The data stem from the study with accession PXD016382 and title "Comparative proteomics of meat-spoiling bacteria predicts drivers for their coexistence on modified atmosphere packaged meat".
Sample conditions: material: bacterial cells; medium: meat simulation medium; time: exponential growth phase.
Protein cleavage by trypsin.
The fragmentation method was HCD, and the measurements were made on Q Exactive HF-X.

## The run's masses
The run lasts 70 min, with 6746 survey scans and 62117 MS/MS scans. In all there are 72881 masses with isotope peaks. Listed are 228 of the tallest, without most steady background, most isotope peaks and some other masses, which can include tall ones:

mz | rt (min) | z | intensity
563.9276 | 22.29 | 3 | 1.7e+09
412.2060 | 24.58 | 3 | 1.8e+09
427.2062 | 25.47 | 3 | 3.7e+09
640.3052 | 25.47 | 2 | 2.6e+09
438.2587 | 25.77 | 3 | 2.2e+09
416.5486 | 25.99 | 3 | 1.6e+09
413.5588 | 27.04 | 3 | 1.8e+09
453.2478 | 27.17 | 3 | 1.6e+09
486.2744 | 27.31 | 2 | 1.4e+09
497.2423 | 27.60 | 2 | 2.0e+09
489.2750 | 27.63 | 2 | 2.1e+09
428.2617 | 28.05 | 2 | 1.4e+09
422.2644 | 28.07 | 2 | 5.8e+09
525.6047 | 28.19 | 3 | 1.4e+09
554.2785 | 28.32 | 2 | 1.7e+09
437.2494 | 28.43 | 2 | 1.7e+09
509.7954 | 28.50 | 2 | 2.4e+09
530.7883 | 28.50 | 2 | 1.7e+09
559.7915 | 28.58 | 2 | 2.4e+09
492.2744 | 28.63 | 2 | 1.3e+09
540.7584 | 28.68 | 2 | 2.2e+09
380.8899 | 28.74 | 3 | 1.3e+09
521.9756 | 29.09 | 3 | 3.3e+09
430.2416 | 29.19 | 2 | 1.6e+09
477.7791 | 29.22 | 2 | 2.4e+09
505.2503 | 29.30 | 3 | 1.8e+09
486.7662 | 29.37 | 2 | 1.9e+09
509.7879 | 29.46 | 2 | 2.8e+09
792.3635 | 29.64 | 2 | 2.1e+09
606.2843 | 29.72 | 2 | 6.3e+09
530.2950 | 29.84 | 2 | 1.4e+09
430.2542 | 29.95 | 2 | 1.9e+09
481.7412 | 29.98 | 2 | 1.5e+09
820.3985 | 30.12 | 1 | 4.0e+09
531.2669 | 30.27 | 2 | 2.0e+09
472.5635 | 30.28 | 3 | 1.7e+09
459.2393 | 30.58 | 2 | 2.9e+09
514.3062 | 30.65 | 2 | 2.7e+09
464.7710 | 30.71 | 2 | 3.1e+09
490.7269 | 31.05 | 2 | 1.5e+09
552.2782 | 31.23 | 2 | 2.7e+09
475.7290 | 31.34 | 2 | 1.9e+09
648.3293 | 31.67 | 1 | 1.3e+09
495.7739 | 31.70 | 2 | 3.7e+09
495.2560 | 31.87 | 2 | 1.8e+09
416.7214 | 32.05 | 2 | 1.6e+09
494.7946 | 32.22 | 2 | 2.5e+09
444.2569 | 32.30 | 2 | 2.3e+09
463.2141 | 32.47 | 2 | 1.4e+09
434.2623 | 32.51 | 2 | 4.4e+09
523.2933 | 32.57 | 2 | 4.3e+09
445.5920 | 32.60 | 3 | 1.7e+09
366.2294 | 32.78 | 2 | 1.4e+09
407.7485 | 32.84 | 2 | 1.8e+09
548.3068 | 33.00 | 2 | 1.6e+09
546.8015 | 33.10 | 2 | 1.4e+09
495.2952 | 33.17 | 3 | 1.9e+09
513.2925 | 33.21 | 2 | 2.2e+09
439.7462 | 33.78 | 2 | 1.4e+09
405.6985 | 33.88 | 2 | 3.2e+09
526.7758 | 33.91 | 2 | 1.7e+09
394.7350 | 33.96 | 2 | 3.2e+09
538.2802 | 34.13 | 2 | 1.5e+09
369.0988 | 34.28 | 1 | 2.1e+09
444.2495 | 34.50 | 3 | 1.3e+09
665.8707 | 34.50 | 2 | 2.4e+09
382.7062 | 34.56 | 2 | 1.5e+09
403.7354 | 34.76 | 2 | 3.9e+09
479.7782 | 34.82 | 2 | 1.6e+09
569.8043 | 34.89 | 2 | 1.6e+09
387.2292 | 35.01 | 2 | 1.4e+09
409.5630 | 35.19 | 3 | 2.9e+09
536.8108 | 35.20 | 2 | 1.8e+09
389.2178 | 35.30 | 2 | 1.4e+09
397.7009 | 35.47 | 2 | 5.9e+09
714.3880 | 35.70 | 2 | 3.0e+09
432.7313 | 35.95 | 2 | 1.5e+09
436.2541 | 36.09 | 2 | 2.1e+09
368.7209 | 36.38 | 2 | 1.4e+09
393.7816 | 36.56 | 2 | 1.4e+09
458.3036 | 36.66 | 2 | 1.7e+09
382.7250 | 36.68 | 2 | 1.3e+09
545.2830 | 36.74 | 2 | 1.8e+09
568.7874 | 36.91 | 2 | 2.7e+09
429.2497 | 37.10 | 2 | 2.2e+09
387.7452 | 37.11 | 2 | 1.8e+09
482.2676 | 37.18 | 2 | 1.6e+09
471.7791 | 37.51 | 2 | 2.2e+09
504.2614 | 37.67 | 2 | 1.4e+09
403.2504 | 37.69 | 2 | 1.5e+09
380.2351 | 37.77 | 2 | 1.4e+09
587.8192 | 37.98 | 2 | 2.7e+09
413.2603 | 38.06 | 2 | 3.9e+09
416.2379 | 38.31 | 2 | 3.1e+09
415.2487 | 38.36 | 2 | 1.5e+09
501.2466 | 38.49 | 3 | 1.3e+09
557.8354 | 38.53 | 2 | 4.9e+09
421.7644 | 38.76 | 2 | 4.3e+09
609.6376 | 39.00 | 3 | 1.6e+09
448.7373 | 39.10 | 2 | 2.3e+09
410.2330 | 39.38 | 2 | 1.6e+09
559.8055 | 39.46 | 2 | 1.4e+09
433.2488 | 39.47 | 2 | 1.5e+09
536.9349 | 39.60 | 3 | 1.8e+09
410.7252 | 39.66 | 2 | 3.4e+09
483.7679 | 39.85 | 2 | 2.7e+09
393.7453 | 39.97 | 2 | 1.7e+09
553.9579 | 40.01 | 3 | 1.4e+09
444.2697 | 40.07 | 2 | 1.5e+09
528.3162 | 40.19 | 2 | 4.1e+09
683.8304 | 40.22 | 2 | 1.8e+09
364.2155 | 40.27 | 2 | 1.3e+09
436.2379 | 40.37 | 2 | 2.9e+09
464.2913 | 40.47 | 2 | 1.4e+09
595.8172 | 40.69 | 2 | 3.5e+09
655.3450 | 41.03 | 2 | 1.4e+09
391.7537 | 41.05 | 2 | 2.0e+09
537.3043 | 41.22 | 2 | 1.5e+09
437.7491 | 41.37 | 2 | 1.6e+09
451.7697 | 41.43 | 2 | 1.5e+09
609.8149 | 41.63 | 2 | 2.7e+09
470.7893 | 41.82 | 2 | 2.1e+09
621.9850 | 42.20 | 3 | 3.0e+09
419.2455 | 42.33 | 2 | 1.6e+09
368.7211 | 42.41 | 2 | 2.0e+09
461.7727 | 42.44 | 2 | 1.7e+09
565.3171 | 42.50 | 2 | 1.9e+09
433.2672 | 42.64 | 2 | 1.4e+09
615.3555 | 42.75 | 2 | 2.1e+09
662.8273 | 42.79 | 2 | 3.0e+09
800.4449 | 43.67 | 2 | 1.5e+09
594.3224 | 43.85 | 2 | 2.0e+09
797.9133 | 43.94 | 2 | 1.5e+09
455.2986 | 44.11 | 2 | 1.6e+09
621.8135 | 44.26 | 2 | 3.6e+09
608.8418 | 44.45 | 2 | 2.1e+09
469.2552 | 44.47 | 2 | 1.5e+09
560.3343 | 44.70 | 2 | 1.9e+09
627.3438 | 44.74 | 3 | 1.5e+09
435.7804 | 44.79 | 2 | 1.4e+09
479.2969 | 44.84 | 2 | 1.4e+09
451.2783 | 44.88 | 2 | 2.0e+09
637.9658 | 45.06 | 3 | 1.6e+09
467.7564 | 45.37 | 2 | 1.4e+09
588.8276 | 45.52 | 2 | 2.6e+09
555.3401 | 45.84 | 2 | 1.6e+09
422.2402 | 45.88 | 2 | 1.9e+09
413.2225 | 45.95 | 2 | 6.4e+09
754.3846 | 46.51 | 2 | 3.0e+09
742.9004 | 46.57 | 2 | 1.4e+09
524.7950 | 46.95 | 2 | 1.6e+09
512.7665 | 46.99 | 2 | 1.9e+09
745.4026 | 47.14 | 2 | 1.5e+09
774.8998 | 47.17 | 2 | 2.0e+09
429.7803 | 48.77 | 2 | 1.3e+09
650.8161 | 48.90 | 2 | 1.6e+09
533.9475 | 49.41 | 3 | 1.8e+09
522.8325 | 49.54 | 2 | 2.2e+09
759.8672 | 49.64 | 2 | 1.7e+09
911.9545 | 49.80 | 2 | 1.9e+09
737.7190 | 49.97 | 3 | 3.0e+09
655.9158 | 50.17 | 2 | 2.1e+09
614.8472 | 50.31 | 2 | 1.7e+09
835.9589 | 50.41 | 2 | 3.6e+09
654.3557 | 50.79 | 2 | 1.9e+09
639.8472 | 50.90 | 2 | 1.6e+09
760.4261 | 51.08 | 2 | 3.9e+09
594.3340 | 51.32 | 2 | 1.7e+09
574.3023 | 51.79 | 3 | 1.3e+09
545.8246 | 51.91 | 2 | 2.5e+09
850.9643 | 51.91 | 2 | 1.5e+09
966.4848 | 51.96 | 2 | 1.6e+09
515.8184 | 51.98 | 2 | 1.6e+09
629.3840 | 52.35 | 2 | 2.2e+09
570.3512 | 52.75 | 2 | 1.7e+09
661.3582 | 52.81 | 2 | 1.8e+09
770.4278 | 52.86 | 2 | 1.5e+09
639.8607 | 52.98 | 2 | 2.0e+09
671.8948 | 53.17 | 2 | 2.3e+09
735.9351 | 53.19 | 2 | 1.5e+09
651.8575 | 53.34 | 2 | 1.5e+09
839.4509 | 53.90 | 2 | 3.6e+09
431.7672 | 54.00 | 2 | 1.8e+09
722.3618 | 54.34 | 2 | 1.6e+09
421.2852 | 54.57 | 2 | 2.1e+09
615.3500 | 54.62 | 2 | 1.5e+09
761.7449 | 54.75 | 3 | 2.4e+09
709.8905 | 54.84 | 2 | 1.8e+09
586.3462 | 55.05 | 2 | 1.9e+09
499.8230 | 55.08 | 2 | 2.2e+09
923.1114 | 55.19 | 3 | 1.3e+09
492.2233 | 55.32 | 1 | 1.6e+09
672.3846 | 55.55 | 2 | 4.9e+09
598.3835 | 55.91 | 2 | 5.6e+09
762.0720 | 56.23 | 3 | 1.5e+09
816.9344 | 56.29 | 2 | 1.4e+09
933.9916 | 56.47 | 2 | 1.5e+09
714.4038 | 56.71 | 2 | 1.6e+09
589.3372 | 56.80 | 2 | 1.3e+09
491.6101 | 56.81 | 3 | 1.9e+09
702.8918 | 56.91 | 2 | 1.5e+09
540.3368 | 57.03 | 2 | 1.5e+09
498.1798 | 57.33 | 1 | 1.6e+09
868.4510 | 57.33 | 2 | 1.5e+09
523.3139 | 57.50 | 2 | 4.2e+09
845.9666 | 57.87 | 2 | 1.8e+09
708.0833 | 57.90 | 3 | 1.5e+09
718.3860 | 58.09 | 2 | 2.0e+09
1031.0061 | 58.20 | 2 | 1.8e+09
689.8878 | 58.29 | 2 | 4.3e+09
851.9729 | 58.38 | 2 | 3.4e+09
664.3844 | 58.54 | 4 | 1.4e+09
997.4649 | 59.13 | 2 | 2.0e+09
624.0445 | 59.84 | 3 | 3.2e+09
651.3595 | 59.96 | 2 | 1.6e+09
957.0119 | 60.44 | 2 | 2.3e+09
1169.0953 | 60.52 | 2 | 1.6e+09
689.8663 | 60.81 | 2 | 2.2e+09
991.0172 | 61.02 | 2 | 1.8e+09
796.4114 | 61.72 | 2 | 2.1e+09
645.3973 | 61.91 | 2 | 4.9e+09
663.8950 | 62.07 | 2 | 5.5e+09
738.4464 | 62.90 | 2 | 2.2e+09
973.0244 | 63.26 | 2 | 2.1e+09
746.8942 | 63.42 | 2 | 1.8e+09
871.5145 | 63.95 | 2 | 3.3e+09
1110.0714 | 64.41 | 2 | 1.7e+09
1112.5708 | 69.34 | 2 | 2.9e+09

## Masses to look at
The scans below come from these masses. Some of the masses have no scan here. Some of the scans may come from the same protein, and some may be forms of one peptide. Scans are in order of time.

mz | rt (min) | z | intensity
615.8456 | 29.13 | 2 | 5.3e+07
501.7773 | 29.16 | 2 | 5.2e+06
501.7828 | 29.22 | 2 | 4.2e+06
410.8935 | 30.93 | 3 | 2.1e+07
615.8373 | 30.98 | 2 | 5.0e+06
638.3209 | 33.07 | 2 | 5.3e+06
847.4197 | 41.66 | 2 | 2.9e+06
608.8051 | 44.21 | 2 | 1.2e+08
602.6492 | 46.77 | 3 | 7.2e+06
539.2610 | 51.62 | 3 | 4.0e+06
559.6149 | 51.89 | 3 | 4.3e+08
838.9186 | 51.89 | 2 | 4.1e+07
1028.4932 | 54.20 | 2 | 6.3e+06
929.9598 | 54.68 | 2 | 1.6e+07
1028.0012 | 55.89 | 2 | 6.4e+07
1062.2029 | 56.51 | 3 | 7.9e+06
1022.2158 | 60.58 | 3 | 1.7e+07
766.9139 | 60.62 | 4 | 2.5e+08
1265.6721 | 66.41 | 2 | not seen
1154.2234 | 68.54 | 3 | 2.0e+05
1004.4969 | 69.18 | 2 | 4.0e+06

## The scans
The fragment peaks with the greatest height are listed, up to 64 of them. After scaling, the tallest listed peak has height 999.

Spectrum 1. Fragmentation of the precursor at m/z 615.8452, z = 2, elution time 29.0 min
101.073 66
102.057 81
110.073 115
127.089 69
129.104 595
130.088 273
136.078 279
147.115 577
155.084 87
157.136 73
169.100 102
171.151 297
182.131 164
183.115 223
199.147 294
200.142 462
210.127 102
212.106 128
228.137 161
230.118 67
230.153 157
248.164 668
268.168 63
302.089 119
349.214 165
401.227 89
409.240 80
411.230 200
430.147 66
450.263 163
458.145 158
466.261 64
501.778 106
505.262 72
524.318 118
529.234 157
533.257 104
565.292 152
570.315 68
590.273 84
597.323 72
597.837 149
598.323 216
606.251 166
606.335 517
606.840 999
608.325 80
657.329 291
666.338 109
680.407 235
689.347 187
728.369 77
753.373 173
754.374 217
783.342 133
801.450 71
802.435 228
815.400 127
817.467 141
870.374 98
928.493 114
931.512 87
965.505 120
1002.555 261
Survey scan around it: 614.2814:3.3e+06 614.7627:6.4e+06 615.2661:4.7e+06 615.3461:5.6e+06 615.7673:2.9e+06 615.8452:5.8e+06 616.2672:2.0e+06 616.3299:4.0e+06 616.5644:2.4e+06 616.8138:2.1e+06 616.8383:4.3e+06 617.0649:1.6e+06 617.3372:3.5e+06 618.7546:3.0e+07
Assignments:
606.840	precursor-H2O++ M+1
248.164	y2
129.104	y1-H2O
147.115	y1
606.335	precursor-H2O++
200.142	a2
136.078	immonium Y
130.088	y1-NH3
1002.555	y9
680.407	y6
802.435	b8-NH3
411.230	y3
689.347	b7-NH3
228.137	b2
230.153	y2-H2O
817.467	y7
965.505	b9-NH3
524.318	y4
110.073	immonium H
501.778	y9++
533.257	b5-NH3
210.127	b2-H2O
401.227	b8-H2O++
931.512	y8
590.273	b6-NH3
409.240	y7++
801.450	b8-H2O
101.073	a1
466.261	y8++
Shortlist:
1. QVANHGVLYTK selected as M+1 [very strong]
From: DNA starvation/stationary phase protection protein (MX635_09865, A0AAW8RF10)

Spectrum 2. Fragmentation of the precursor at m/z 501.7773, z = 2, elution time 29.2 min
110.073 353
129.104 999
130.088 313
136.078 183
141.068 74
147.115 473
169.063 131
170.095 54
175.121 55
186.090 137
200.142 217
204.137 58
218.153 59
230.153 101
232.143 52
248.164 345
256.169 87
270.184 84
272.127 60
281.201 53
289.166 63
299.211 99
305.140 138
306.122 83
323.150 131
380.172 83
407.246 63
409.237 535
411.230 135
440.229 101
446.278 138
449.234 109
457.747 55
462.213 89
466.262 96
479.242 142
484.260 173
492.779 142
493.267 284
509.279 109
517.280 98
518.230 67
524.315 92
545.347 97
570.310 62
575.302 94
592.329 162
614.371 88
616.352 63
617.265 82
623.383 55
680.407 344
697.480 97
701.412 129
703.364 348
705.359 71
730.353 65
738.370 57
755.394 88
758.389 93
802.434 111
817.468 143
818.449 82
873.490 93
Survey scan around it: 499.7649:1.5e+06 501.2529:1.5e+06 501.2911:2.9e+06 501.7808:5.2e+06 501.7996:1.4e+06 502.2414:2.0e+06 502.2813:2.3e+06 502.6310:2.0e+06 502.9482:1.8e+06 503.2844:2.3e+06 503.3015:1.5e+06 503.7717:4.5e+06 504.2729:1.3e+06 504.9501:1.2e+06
Assignments:
129.104	y1-H2O
409.237	y7++
147.115	y1
110.073	immonium H
248.164	y2
680.407	y6
130.088	y1-NH3
493.267	precursor-NH3++
136.078	immonium Y
592.329	b6
817.468	y7
479.242	b5
305.140	b3-H2O
186.090	b2
411.230	y3
323.150	b3
169.063	b2-NH3
230.153	y2-H2O
466.262	y8++
575.302	b6-NH3
524.315	y4
462.213	b5-NH3
755.394	b7
270.184	internal GVL
380.172	b4
306.122	b3-NH3
407.246	internal HGVL
738.370	b7-NH3
457.747	y8-NH3++
623.383	y5
Shortlist:
1. ANHGVLYTK [very strong]
From: DNA starvation/stationary phase protection protein (MX635_09865, A0AAW8RF10)

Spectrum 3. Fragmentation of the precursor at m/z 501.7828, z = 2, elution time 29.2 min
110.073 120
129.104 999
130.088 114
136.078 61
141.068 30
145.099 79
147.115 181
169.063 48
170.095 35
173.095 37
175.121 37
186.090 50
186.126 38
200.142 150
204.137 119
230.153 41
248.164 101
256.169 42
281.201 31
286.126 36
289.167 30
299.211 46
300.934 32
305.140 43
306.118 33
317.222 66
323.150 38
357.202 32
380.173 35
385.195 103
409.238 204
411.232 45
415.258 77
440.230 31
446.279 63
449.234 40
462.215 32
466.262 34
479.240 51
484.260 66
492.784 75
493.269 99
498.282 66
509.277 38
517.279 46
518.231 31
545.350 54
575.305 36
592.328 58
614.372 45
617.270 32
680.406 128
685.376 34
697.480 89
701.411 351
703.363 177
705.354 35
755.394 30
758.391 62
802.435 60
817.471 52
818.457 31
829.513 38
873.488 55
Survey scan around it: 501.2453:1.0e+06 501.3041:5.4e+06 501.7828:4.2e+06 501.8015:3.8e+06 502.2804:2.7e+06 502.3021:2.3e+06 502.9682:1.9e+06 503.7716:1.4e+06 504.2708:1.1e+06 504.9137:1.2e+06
Same precursor as scan 2 and at about the same time. Recurring here: scan 2's b7, y1, y2, y3, y6, y7, y7++ and y8++.
Assignments:
129.104	y1-H2O
409.238	y7++
147.115	y1
680.406	y6
110.073	immonium H
130.088	y1-NH3
248.164	y2
493.269	precursor-NH3++
136.078	immonium Y
592.328	b6
817.471	y7
479.240	b5
186.090	b2
169.063	b2-NH3
411.232	y3
305.140	b3-H2O
230.153	y2-H2O
323.150	b3
575.305	b6-NH3
380.173	b4
466.262	y8++
462.215	b5-NH3
755.394	b7
Shortlist:
1. ANHGVLYTK [strong]
From: DNA starvation/stationary phase protection protein (MX635_09865, A0AAW8RF10)

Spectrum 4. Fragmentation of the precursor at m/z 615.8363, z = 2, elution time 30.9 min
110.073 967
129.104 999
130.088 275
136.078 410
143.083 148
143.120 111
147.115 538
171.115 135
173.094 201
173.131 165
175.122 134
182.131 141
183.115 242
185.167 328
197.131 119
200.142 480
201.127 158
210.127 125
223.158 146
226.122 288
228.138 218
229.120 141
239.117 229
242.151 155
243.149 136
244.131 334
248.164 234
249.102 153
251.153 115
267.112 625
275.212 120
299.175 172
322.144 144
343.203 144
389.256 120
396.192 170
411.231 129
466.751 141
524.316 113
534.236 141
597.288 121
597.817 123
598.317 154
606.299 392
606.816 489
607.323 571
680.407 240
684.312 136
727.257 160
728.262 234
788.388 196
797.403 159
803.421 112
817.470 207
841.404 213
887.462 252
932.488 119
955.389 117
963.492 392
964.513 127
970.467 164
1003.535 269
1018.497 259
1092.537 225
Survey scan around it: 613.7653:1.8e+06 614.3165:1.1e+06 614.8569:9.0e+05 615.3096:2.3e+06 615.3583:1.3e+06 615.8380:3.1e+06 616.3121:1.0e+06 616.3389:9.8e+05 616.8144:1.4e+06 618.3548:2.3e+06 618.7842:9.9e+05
Against scan 3, the neutral mass is about 228.11 Da heavier. Shared peaks include that scan's y1, y2, y3, y6 and y7.
Assignments:
129.104	y1-H2O
110.073	immonium H
607.323	precursor-NH3++
147.115	y1
200.142	a2
136.078	immonium Y
130.088	y1-NH3
1003.535	y9
680.407	y6
248.164	y2
228.138	b2
817.470	y7
299.175	b3
396.192	b4-H2O
466.751	y8++
534.236	b5-NH3
171.115	internal VA
411.231	y3
210.127	b2-H2O
932.488	y8
524.316	y4
803.421	b8-NH3
143.120	internal VA-CO
Shortlist:
1. QVAN[+0.9840]HGVLYTK [very strong]
From: DNA starvation/stationary phase protection protein (MX635_09865, A0AAW8RF10)

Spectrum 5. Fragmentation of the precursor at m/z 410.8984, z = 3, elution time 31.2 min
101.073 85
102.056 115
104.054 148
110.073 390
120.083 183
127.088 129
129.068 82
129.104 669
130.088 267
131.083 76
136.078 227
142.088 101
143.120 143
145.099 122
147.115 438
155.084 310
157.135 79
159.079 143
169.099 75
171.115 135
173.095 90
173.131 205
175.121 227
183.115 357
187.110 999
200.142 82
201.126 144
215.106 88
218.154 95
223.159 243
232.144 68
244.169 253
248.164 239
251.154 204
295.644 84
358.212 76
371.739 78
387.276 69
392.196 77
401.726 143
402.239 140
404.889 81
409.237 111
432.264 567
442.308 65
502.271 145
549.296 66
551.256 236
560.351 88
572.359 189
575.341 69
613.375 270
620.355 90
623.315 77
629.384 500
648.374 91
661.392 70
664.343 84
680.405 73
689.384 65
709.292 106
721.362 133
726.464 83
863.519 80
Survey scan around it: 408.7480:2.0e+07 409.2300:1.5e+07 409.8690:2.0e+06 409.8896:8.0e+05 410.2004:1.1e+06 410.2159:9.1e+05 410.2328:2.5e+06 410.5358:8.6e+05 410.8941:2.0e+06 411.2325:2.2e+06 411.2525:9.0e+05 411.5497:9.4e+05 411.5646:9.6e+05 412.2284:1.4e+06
Assignments:
147.115	y1
110.073	immonium H
130.088	y1-NH3
248.164	y2
136.078	immonium Y
409.237	y7++
101.073	a1
200.142	a2
404.889	precursor-NH3+++
680.405	y6
Shortlist:
1. QVANHGVLYTK selected as M+1 [very weak]
2. QVAN[+0.9840]HGVLYTK [very weak]
The extra dalton could be deamidation or an isotope peak.
From: DNA starvation/stationary phase protection protein (MX635_09865, A0AAW8RF10), if the peptide is right

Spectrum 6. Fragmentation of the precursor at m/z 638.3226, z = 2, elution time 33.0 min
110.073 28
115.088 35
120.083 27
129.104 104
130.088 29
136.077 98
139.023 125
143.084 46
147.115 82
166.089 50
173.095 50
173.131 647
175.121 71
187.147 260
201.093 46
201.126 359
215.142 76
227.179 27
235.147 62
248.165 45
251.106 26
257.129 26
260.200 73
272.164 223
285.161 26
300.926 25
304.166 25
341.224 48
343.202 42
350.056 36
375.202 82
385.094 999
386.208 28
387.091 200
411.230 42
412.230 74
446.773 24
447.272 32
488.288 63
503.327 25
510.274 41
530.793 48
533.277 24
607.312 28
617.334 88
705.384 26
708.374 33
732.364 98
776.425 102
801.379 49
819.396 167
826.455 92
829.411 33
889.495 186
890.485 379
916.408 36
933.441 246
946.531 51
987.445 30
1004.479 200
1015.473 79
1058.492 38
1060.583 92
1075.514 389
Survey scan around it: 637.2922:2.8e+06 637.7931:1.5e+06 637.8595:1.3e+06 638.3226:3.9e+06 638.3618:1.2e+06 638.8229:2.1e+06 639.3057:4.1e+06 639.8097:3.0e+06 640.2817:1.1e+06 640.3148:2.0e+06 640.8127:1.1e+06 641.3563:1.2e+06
Assignments:
173.131	a2
1075.514	y10
201.126	b2
933.441	y8
272.164	b3
1004.479	y9
819.396	y7
732.364	y6
617.334	y5
375.202	y3
175.121	y1
488.288	y4
801.379	y7-H2O
143.084	internal AA
343.202	b4
1058.492	y10-NH3
916.408	y8-NH3
115.088	internal AA-CO
987.445	y9-NH3
257.129	internal AAN
304.166	y2
Shortlist:
1. SIAANSDEIAER [very strong]
From: DNA starvation/stationary phase protection protein (MX635_09865, A0AAW8RF10)

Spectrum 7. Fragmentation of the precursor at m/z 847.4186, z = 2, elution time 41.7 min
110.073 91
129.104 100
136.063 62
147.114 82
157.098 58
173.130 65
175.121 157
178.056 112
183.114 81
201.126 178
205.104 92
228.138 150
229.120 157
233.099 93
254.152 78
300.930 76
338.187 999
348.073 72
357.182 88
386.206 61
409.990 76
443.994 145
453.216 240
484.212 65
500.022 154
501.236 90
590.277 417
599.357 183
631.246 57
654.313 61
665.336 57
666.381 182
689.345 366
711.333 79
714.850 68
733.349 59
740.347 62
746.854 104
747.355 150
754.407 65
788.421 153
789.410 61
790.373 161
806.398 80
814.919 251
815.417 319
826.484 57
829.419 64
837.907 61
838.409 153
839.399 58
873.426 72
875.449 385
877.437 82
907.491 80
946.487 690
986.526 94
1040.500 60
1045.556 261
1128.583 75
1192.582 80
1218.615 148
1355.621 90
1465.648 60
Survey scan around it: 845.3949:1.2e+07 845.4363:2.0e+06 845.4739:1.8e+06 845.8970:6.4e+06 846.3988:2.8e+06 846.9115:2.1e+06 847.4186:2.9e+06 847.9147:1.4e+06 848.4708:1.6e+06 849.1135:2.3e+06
Assignments:
338.187	y2
946.487	y8
590.277	y4
875.449	y7
689.345	y5
815.417	precursor-CH4SO++ M+1
1045.556	y9
814.919	precursor-CH4SO++
453.216	y3
201.126	b2
790.373	y14++
175.121	y1
838.409	precursor-NH3++
788.421	y6
747.355	y13++ M+1
746.854	y13++
110.073	immonium H
501.236	b5
183.114	b2-H2O
1192.582	y10
711.333	y12++
254.152	b3-H2O
173.130	a2
484.212	b5-NH3
386.206	b4
654.313	y11++
837.907	precursor-H2O++
631.246	b6-NH3
Shortlist:
1. ISANDM[+15.9949]VASVVHDYR selected as M+1 [very strong]
From: DNA starvation/stationary phase protection protein (MX635_09865, A0AAW8RF10)

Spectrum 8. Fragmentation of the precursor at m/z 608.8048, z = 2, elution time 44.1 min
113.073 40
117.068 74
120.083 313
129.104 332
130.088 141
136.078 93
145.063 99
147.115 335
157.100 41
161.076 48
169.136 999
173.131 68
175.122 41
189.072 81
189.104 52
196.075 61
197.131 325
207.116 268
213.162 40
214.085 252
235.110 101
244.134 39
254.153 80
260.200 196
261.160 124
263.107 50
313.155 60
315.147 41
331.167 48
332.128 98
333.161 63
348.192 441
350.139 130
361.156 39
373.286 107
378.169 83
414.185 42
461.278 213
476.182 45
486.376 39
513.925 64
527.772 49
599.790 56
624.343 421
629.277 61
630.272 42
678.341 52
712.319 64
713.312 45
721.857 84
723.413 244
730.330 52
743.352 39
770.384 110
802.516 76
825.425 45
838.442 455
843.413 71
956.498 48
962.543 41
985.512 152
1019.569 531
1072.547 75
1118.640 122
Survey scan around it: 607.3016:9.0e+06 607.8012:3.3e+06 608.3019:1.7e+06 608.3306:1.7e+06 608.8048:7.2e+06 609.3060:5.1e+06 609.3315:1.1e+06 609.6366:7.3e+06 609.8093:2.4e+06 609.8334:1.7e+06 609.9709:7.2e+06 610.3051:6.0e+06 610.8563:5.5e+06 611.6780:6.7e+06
Assignments:
147.115	y1
129.104	y1-H2O
120.083	immonium F
461.278	y4
260.200	y2
130.088	y1-NH3
350.139	b3
235.110	a2
332.128	b3-H2O
136.078	immonium Y
263.107	b2
Shortlist:
1. DFSVYSGSNIK [moderate]
From: WxL domain-containing protein (MX635_00375, A0AAW8R522), if the peptide is right

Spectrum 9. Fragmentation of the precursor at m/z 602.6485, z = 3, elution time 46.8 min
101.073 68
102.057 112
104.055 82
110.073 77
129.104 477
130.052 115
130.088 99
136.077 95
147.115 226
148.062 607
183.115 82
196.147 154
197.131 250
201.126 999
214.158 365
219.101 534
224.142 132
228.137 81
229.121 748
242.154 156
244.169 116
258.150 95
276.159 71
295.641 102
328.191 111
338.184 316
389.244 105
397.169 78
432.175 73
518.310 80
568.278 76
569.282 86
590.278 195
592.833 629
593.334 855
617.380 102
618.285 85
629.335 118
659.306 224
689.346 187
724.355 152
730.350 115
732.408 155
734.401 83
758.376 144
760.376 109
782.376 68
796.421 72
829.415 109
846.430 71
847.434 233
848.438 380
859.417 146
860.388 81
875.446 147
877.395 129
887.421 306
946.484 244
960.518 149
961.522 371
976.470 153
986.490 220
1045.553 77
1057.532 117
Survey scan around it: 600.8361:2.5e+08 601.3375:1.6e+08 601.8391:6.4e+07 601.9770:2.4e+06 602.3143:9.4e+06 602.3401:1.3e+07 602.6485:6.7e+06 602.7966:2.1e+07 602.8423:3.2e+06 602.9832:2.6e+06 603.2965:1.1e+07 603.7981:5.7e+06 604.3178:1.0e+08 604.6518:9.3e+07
Assignments:
338.184	y2
946.484	y8
590.278	y4
689.346	y5
875.446	y7
629.335	b6
730.350	y13-NH3++
760.376	b7
295.641	y4++
136.077	immonium Y
104.055	immonium M
1045.553	y9
110.073	immonium H
782.376	y14++
Shortlist:
1. KISANDMVASVVHDYR selected as M+1 [strong]
From: DNA starvation/stationary phase protection protein (MX635_09865, A0AAW8RF10)

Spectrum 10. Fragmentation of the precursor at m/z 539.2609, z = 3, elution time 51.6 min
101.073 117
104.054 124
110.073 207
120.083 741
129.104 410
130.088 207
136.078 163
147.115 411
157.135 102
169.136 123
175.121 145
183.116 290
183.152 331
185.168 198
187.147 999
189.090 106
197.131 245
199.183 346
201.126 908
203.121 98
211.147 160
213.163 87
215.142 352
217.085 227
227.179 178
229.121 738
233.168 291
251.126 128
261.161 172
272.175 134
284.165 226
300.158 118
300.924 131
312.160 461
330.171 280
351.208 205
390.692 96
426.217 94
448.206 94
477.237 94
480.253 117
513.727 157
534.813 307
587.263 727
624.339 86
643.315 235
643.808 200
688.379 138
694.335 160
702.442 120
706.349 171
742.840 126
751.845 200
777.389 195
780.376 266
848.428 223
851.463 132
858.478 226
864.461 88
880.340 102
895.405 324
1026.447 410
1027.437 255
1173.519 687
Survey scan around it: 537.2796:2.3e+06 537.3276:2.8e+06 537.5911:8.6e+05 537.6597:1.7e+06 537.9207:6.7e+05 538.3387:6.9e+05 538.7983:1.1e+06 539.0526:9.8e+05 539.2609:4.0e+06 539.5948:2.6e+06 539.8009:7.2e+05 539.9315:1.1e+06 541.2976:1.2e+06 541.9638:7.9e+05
Assignments:
187.147	internal TI-CO
201.126	a2
120.083	immonium F
229.121	b2
587.263	y9++
1173.519	y9
312.160	b3-H2O
147.115	y1
129.104	y1-H2O
1026.447	y8
215.142	internal TI
895.405	y7
233.168	internal IF-CO
330.171	b3
780.376	y6
197.131	internal TI-H2O
643.315	y5
217.085	internal DT
110.073	immonium H
130.088	y1-NH3
351.208	y3
643.808	y10++
751.845	y12++
261.161	internal IF
136.078	immonium Y
694.335	y11++
513.727	y8++
742.840	y12-H2O++
104.054	immonium M
480.253	y4
189.090	internal DT-CO
390.692	y6++
448.206	y7++
477.237	internal DTIF
Shortlist:
1. IDTIFMDHYEGFK [very strong]
From: LacI family transcriptional regulator (CKN69_08425, A0A2R7ZZ51)

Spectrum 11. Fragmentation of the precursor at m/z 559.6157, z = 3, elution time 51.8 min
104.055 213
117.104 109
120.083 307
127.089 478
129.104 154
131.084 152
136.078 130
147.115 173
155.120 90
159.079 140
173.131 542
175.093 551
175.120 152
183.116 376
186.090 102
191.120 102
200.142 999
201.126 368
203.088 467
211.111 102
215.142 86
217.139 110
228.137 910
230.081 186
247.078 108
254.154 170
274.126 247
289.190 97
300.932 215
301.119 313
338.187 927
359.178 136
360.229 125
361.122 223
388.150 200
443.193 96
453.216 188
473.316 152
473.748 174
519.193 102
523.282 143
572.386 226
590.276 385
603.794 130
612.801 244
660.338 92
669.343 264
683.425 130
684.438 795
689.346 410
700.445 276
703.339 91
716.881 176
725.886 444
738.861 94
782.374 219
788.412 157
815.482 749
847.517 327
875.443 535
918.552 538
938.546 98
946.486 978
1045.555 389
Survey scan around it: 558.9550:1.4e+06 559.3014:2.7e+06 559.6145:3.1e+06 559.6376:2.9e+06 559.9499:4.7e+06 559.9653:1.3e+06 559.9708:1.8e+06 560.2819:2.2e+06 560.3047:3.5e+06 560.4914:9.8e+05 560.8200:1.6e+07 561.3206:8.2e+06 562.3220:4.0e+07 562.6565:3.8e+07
Assignments:
946.486	y8
338.187	y2
173.131	a2
875.443	y7
689.346	y5
1045.555	y9
590.276	y4
183.116	b2-H2O
201.126	b2
301.119	internal AND
361.122	internal NDM
782.374	y14++
104.055	immonium M
388.150	internal SAND
453.216	y3
473.748	y8++
254.154	b3-H2O
788.412	y6
175.120	y1
523.282	y9++
136.078	immonium Y
738.861	y13++
703.339	y12++
Shortlist:
1. ISANDMVASVVHDYR [very strong]
From: DNA starvation/stationary phase protection protein (MX635_09865, A0AAW8RF10)

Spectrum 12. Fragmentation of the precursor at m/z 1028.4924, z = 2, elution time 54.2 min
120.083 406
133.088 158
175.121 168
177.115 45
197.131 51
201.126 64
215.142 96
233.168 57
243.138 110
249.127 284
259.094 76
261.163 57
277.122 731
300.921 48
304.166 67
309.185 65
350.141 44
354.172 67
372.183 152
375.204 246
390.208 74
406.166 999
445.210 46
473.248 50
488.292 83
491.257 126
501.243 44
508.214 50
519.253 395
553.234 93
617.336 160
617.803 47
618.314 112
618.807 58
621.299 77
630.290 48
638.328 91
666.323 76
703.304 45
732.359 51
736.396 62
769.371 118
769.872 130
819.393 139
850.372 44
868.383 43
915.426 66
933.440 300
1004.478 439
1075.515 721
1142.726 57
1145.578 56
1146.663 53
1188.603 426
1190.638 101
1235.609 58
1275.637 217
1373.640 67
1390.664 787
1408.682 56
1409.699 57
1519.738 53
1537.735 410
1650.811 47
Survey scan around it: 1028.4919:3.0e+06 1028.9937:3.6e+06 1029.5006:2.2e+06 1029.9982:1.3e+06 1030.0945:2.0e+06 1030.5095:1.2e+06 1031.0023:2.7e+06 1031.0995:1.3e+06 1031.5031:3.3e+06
Against scan 6, this peptide measures about 780.34 Da heavier. Shared peaks include that scan's y3, y4, y5, y6, y7, y8, y9 and y10.
Assignments:
406.166	b3
1390.664	y13
277.122	b2
1075.515	y10
1004.478	y9
1188.603	y11
1537.735	y14
120.083	immonium F
519.253	b4
933.440	y8
249.127	a2
375.204	y3
1275.637	y12
175.121	y1
617.336	y5
372.183	internal EEL
819.393	y7
769.872	y14++ M+1
491.257	a4
769.371	y14++
243.138	internal EL
215.142	internal EL-CO
638.328	a5
488.292	y4
259.094	internal EE
666.323	b5
390.208	internal ELF
354.172	internal EEL-H2O
1373.640	y13-NH3
304.166	y2
915.426	y8-H2O
201.126	internal SI
233.168	internal LF-CO
261.163	internal LF
732.359	y6
1650.811	y15
350.141	internal FN[+0.9840]S
501.243	b4-H2O
850.372	b7-H2O
868.383	b7
Shortlist:
1. FEELFN[+0.9840]SIAANSDEIAER [very strong]
From: DNA starvation/stationary phase protection protein (MX635_09865, A0AAW8RF10)

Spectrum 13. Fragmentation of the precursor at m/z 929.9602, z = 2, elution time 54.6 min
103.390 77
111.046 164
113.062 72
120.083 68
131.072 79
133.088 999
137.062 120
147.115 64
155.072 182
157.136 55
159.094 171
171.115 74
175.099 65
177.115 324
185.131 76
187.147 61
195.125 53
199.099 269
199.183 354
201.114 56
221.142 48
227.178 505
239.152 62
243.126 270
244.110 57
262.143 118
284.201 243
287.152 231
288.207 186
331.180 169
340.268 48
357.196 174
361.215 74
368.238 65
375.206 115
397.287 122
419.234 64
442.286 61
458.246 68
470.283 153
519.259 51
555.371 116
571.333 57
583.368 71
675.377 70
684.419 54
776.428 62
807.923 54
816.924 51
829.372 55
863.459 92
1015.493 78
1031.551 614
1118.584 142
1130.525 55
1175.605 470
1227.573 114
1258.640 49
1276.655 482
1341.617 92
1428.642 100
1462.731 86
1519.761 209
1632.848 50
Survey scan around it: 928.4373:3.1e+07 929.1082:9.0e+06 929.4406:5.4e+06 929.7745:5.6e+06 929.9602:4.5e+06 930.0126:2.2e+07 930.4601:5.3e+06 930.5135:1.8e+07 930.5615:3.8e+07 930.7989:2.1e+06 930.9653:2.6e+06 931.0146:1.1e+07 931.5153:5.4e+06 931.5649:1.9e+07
Assignments: none made
Shortlist: unknown

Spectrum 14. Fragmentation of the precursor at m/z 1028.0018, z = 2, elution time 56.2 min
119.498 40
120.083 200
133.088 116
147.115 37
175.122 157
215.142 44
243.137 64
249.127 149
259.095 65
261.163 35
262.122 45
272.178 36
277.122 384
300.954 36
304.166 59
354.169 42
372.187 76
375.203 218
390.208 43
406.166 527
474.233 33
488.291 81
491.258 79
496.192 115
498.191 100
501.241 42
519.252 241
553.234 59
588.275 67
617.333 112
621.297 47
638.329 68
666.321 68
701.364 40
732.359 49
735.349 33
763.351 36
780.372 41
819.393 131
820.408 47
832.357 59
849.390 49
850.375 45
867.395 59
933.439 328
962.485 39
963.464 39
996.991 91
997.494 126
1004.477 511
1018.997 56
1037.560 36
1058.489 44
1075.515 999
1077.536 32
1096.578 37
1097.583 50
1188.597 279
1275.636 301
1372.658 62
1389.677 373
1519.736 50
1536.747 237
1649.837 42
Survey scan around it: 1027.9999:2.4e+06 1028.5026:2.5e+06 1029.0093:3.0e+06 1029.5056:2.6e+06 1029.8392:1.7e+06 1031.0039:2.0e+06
Compared with scan 12, this peptide measures about 0.98 Da lighter. Shared peaks include that scan's y5, y6, y7, y8, y9, y10, y11 and y12. Shifted by that mass: that scan's b7 to 867.395, y13 to 1389.677, y14 to 1536.747, y15 to 1649.837.
Assignments:
1075.515	y10
406.166	b3
1004.477	y9
277.122	b2
1389.677	y13
933.439	y8
1275.636	y12
1188.597	y11
519.252	b4
1536.747	y14
375.203	y3
120.083	immonium F
175.122	y1
249.127	a2
819.393	y7
617.333	y5
488.291	y4
491.258	a4
638.329	a5
666.321	b5
259.095	internal EE
243.137	internal EL
1372.658	y13-NH3
867.395	b7
304.166	y2
1018.997	precursor-H2O++
732.359	y6
849.390	b7-H2O
850.375	b7-NH3
262.122	internal FN
1058.489	y10-NH3
215.142	internal EL-CO
390.208	internal ELF
501.241	b4-H2O
1649.837	y15
780.372	b6
963.464	b8-NH3
261.163	internal LF
Shortlist:
1. FEELFNSIAANSDEIAER [very strong]
From: DNA starvation/stationary phase protection protein (MX635_09865, A0AAW8RF10)

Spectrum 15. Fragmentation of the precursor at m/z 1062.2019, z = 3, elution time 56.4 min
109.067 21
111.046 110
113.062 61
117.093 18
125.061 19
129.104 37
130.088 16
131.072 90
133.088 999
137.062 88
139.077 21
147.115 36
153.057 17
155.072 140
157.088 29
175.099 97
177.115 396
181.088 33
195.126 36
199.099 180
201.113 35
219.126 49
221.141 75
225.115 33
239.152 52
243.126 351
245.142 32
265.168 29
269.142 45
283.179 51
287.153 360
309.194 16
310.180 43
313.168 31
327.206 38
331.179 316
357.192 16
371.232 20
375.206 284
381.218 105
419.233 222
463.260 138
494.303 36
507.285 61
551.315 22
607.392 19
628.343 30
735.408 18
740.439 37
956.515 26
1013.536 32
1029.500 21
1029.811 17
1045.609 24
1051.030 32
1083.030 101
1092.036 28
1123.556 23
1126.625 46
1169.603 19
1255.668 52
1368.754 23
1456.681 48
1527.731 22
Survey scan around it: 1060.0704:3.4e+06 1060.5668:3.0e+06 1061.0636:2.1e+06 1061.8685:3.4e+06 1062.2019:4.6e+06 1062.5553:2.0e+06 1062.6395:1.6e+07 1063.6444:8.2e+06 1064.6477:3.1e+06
Assignments:
381.218	y3
1255.668	b11
1456.681	y13
1126.625	b10
310.180	y2
740.439	b6
129.104	y1-H2O
147.115	y1
494.303	y4
1013.536	b9
628.343	b11++
956.515	b8
1368.754	b12
1527.731	y14
607.392	y5
1169.603	y10
735.408	b13++
130.088	y1-NH3
Shortlist:
1. IIRDEISEGIELTGEAGDDSTQDMLIAYK selected as M+2 [strong]
From: DNA starvation/stationary phase protection protein (MX635_09865, A0AAW8RF10)

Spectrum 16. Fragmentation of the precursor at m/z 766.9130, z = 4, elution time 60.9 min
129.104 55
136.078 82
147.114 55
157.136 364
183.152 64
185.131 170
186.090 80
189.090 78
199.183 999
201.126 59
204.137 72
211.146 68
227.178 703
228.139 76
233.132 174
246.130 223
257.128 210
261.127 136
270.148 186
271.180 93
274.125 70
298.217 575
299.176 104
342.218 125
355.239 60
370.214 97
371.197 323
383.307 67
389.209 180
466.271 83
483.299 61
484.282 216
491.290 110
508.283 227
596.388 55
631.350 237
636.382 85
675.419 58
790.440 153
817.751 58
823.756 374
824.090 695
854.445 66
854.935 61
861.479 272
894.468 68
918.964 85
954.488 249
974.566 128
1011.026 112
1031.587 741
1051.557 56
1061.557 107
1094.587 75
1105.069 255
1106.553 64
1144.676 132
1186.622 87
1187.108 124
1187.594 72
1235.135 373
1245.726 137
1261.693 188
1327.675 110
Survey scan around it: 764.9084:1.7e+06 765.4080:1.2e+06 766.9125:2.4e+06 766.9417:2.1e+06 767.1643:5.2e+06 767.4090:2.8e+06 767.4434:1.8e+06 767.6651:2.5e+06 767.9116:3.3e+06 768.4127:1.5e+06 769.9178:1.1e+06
Assignments:
199.183	a2
227.178	b2
824.090	y21+++ M+1
298.217	b3
823.756	y21+++
1235.135	y21++
157.136	internal IA-CO
1105.069	y19++
954.488	y16++
508.283	y4
246.130	y4-NH3++
389.209	y10+++
233.132	internal PY-CO
185.131	internal IA
261.127	internal PY
1011.026	y17++
1327.675	y24++
1061.557	y18++
299.176	internal AIGG
636.382	y5
918.964	y15++
136.078	immonium Y
186.090	internal GGA
228.139	internal IGG
1094.587	y9
894.468	y7
854.445	y14++
355.239	internal IAIG
201.126	internal SI
675.419	b8-H2O
147.114	y1
129.104	y1-H2O
596.388	b7
Shortlist:
1. LIAIGGAPYSTLAEYLEHASIEEKPYTK [very strong]
From: a variant or close relative of DNA starvation/stationary phase protection protein (MX635_09865, A0AAW8RF10)
Probably mixed in: STVTIGLADALSSLGK (2+), giving b2 189.090, y2 204.137, y5 491.290, y8 790.440, y9 861.479, y10 974.566, y11 1031.587, y12 1144.676, y13 1245.726

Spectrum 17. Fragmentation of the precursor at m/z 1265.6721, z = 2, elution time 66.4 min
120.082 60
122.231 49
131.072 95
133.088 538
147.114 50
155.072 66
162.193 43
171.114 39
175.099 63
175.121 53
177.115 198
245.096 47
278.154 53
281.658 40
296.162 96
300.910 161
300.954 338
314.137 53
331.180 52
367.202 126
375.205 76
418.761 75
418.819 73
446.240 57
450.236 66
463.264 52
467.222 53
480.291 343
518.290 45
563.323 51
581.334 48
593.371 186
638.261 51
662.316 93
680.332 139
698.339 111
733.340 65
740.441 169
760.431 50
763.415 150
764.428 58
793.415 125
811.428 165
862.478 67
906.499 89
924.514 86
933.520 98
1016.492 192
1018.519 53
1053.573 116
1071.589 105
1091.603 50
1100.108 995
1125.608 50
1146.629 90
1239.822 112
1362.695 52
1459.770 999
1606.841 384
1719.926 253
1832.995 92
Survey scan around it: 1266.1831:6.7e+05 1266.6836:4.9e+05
Assignments:
1459.770	y14
1100.108	y21++
1606.841	y15
1719.926	y16
593.371	internal PPTAIL
811.428	b8
763.415	y7
680.332	b7-H2O
367.202	internal PPTA
793.415	b8-H2O
1053.573	b10-H2O
698.339	b7
1071.589	b10
933.520	y9
296.162	internal TPP
1832.995	y17
1146.629	y11
906.499	b9-H2O
924.514	b9
375.205	y3
862.478	y8
120.082	immonium F
446.240	y4
278.154	internal TPP-H2O
314.137	b3-H2O
175.121	y1
1362.695	y13
1091.603	y21-NH3++
171.114	internal VA
Shortlist:
1. ETTPPTAILFPTDNVAVGFLAEAR [strong]
From: LacI family transcriptional regulator (CKN69_08425, A0A2R7ZZ51)

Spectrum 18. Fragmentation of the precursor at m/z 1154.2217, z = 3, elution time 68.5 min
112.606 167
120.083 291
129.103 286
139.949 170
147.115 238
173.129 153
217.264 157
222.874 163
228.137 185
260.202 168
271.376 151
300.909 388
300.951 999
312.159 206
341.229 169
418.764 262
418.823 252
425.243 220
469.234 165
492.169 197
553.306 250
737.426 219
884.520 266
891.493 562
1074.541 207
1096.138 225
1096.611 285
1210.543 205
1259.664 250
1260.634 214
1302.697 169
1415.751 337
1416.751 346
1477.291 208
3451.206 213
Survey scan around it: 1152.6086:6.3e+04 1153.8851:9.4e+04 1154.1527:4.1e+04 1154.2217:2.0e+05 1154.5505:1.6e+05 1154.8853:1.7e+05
Assignments: none made
Shortlist: no reliable match

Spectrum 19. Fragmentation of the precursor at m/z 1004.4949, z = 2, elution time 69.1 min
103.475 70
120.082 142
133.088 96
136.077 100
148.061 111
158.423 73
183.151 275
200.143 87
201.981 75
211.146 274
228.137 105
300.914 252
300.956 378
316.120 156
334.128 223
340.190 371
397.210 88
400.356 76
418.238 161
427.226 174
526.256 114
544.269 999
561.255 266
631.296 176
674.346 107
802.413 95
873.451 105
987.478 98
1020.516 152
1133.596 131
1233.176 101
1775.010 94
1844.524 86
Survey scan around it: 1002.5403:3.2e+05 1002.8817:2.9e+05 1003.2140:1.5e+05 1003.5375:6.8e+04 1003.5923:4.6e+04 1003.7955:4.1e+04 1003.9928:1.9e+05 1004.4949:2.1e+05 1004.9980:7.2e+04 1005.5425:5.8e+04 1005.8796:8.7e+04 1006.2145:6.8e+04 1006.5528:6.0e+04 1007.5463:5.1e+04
Assignments:
544.269	y5
340.190	internal PLE
183.151	internal PL-CO
211.146	internal PL
561.255	b4
334.128	y3
631.296	y6
427.226	internal SPLE
316.120	y3-H2O
1020.516	b8
120.082	immonium F
1133.596	b9
526.256	y5-H2O
148.061	y1
674.346	b5
873.451	b7
228.137	b2
987.478	y9
802.413	b6
200.143	a2
Shortlist:
1. NIWM[+15.9949]LQAFLDQSPLEGE selected as M+1 [moderate]
2. NIW[+15.9949]MLQAFLDQSPLEGE selected as M+1 [very weak]
The peaks do not settle the modification site.
From: DNA starvation/stationary phase protection protein (MX635_09865, A0AAW8RF10)

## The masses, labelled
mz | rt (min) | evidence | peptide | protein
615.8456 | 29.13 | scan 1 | QVANHGVLYTK selected as M+1 | DNA starvation/stationary phase protection protein (A0AAW8RF10)
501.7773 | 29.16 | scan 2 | ANHGVLYTK | DNA starvation/stationary phase protection protein (A0AAW8RF10)
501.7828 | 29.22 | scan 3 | ANHGVLYTK | DNA starvation/stationary phase protection protein (A0AAW8RF10)
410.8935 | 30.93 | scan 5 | QVANHGVLYTK selected as M+1 (only a guess) | DNA starvation/stationary phase protection protein (A0AAW8RF10), if the peptide is right
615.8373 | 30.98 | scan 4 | QVAN[+0.9840]HGVLYTK | DNA starvation/stationary phase protection protein (A0AAW8RF10)
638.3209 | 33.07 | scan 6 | SIAANSDEIAER | DNA starvation/stationary phase protection protein (A0AAW8RF10)
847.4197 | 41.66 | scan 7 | ISANDM[+15.9949]VASVVHDYR selected as M+1 | DNA starvation/stationary phase protection protein (A0AAW8RF10)
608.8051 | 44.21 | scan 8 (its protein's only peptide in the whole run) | DFSVYSGSNIK (uncertain) | WxL domain-containing protein (A0AAW8R522), if the peptide is right (rests on one peptide)
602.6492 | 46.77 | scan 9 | KISANDMVASVVHDYR selected as M+1 | DNA starvation/stationary phase protection protein (A0AAW8RF10)
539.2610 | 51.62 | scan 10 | IDTIFMDHYEGFK | LacI family transcriptional regulator (A0A2R7ZZ51)
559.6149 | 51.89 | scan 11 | ISANDMVASVVHDYR | DNA starvation/stationary phase protection protein (A0AAW8RF10)
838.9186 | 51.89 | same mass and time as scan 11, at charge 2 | ISANDMVASVVHDYR | DNA starvation/stationary phase protection protein (A0AAW8RF10)
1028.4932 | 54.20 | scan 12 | FEELFN[+0.9840]SIAANSDEIAER | DNA starvation/stationary phase protection protein (A0AAW8RF10)
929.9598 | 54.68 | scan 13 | no label | -
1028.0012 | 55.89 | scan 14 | FEELFNSIAANSDEIAER | DNA starvation/stationary phase protection protein (A0AAW8RF10)
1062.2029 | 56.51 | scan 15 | IIRDEISEGIELTGEAGDDSTQDMLIAYK selected as M+2 | DNA starvation/stationary phase protection protein (A0AAW8RF10)
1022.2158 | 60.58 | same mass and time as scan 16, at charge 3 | LIAIGGAPYSTLAEYLEHASIEEKPYTK | a variant or close relative of DNA starvation/stationary phase protection protein (A0AAW8RF10)
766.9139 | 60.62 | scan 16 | LIAIGGAPYSTLAEYLEHASIEEKPYTK | a variant or close relative of DNA starvation/stationary phase protection protein (A0AAW8RF10)
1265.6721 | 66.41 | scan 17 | ETTPPTAILFPTDNVAVGFLAEAR | LacI family transcriptional regulator (A0A2R7ZZ51)
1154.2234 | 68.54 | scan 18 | no label | -
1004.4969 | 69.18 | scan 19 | NIWM[+15.9949]LQAFLDQSPLEGE selected as M+1 (site uncertain) | DNA starvation/stationary phase protection protein (A0AAW8RF10)

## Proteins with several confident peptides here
- Scans 1, 2, 3, 4, 6, 7, 9, 11, 12, 14, 15, 16 and 19: 9 peptides of DNA starvation/stationary phase protection protein (MX635_09865, A0AAW8RF10) or of its close relatives. Scan 5 may belong here too.
- Scans 10 and 17: 2 peptides of LacI family transcriptional regulator (CKN69_08425, A0A2R7ZZ51). These scans cover residues 150-162 and 231-254 of its 322 residues.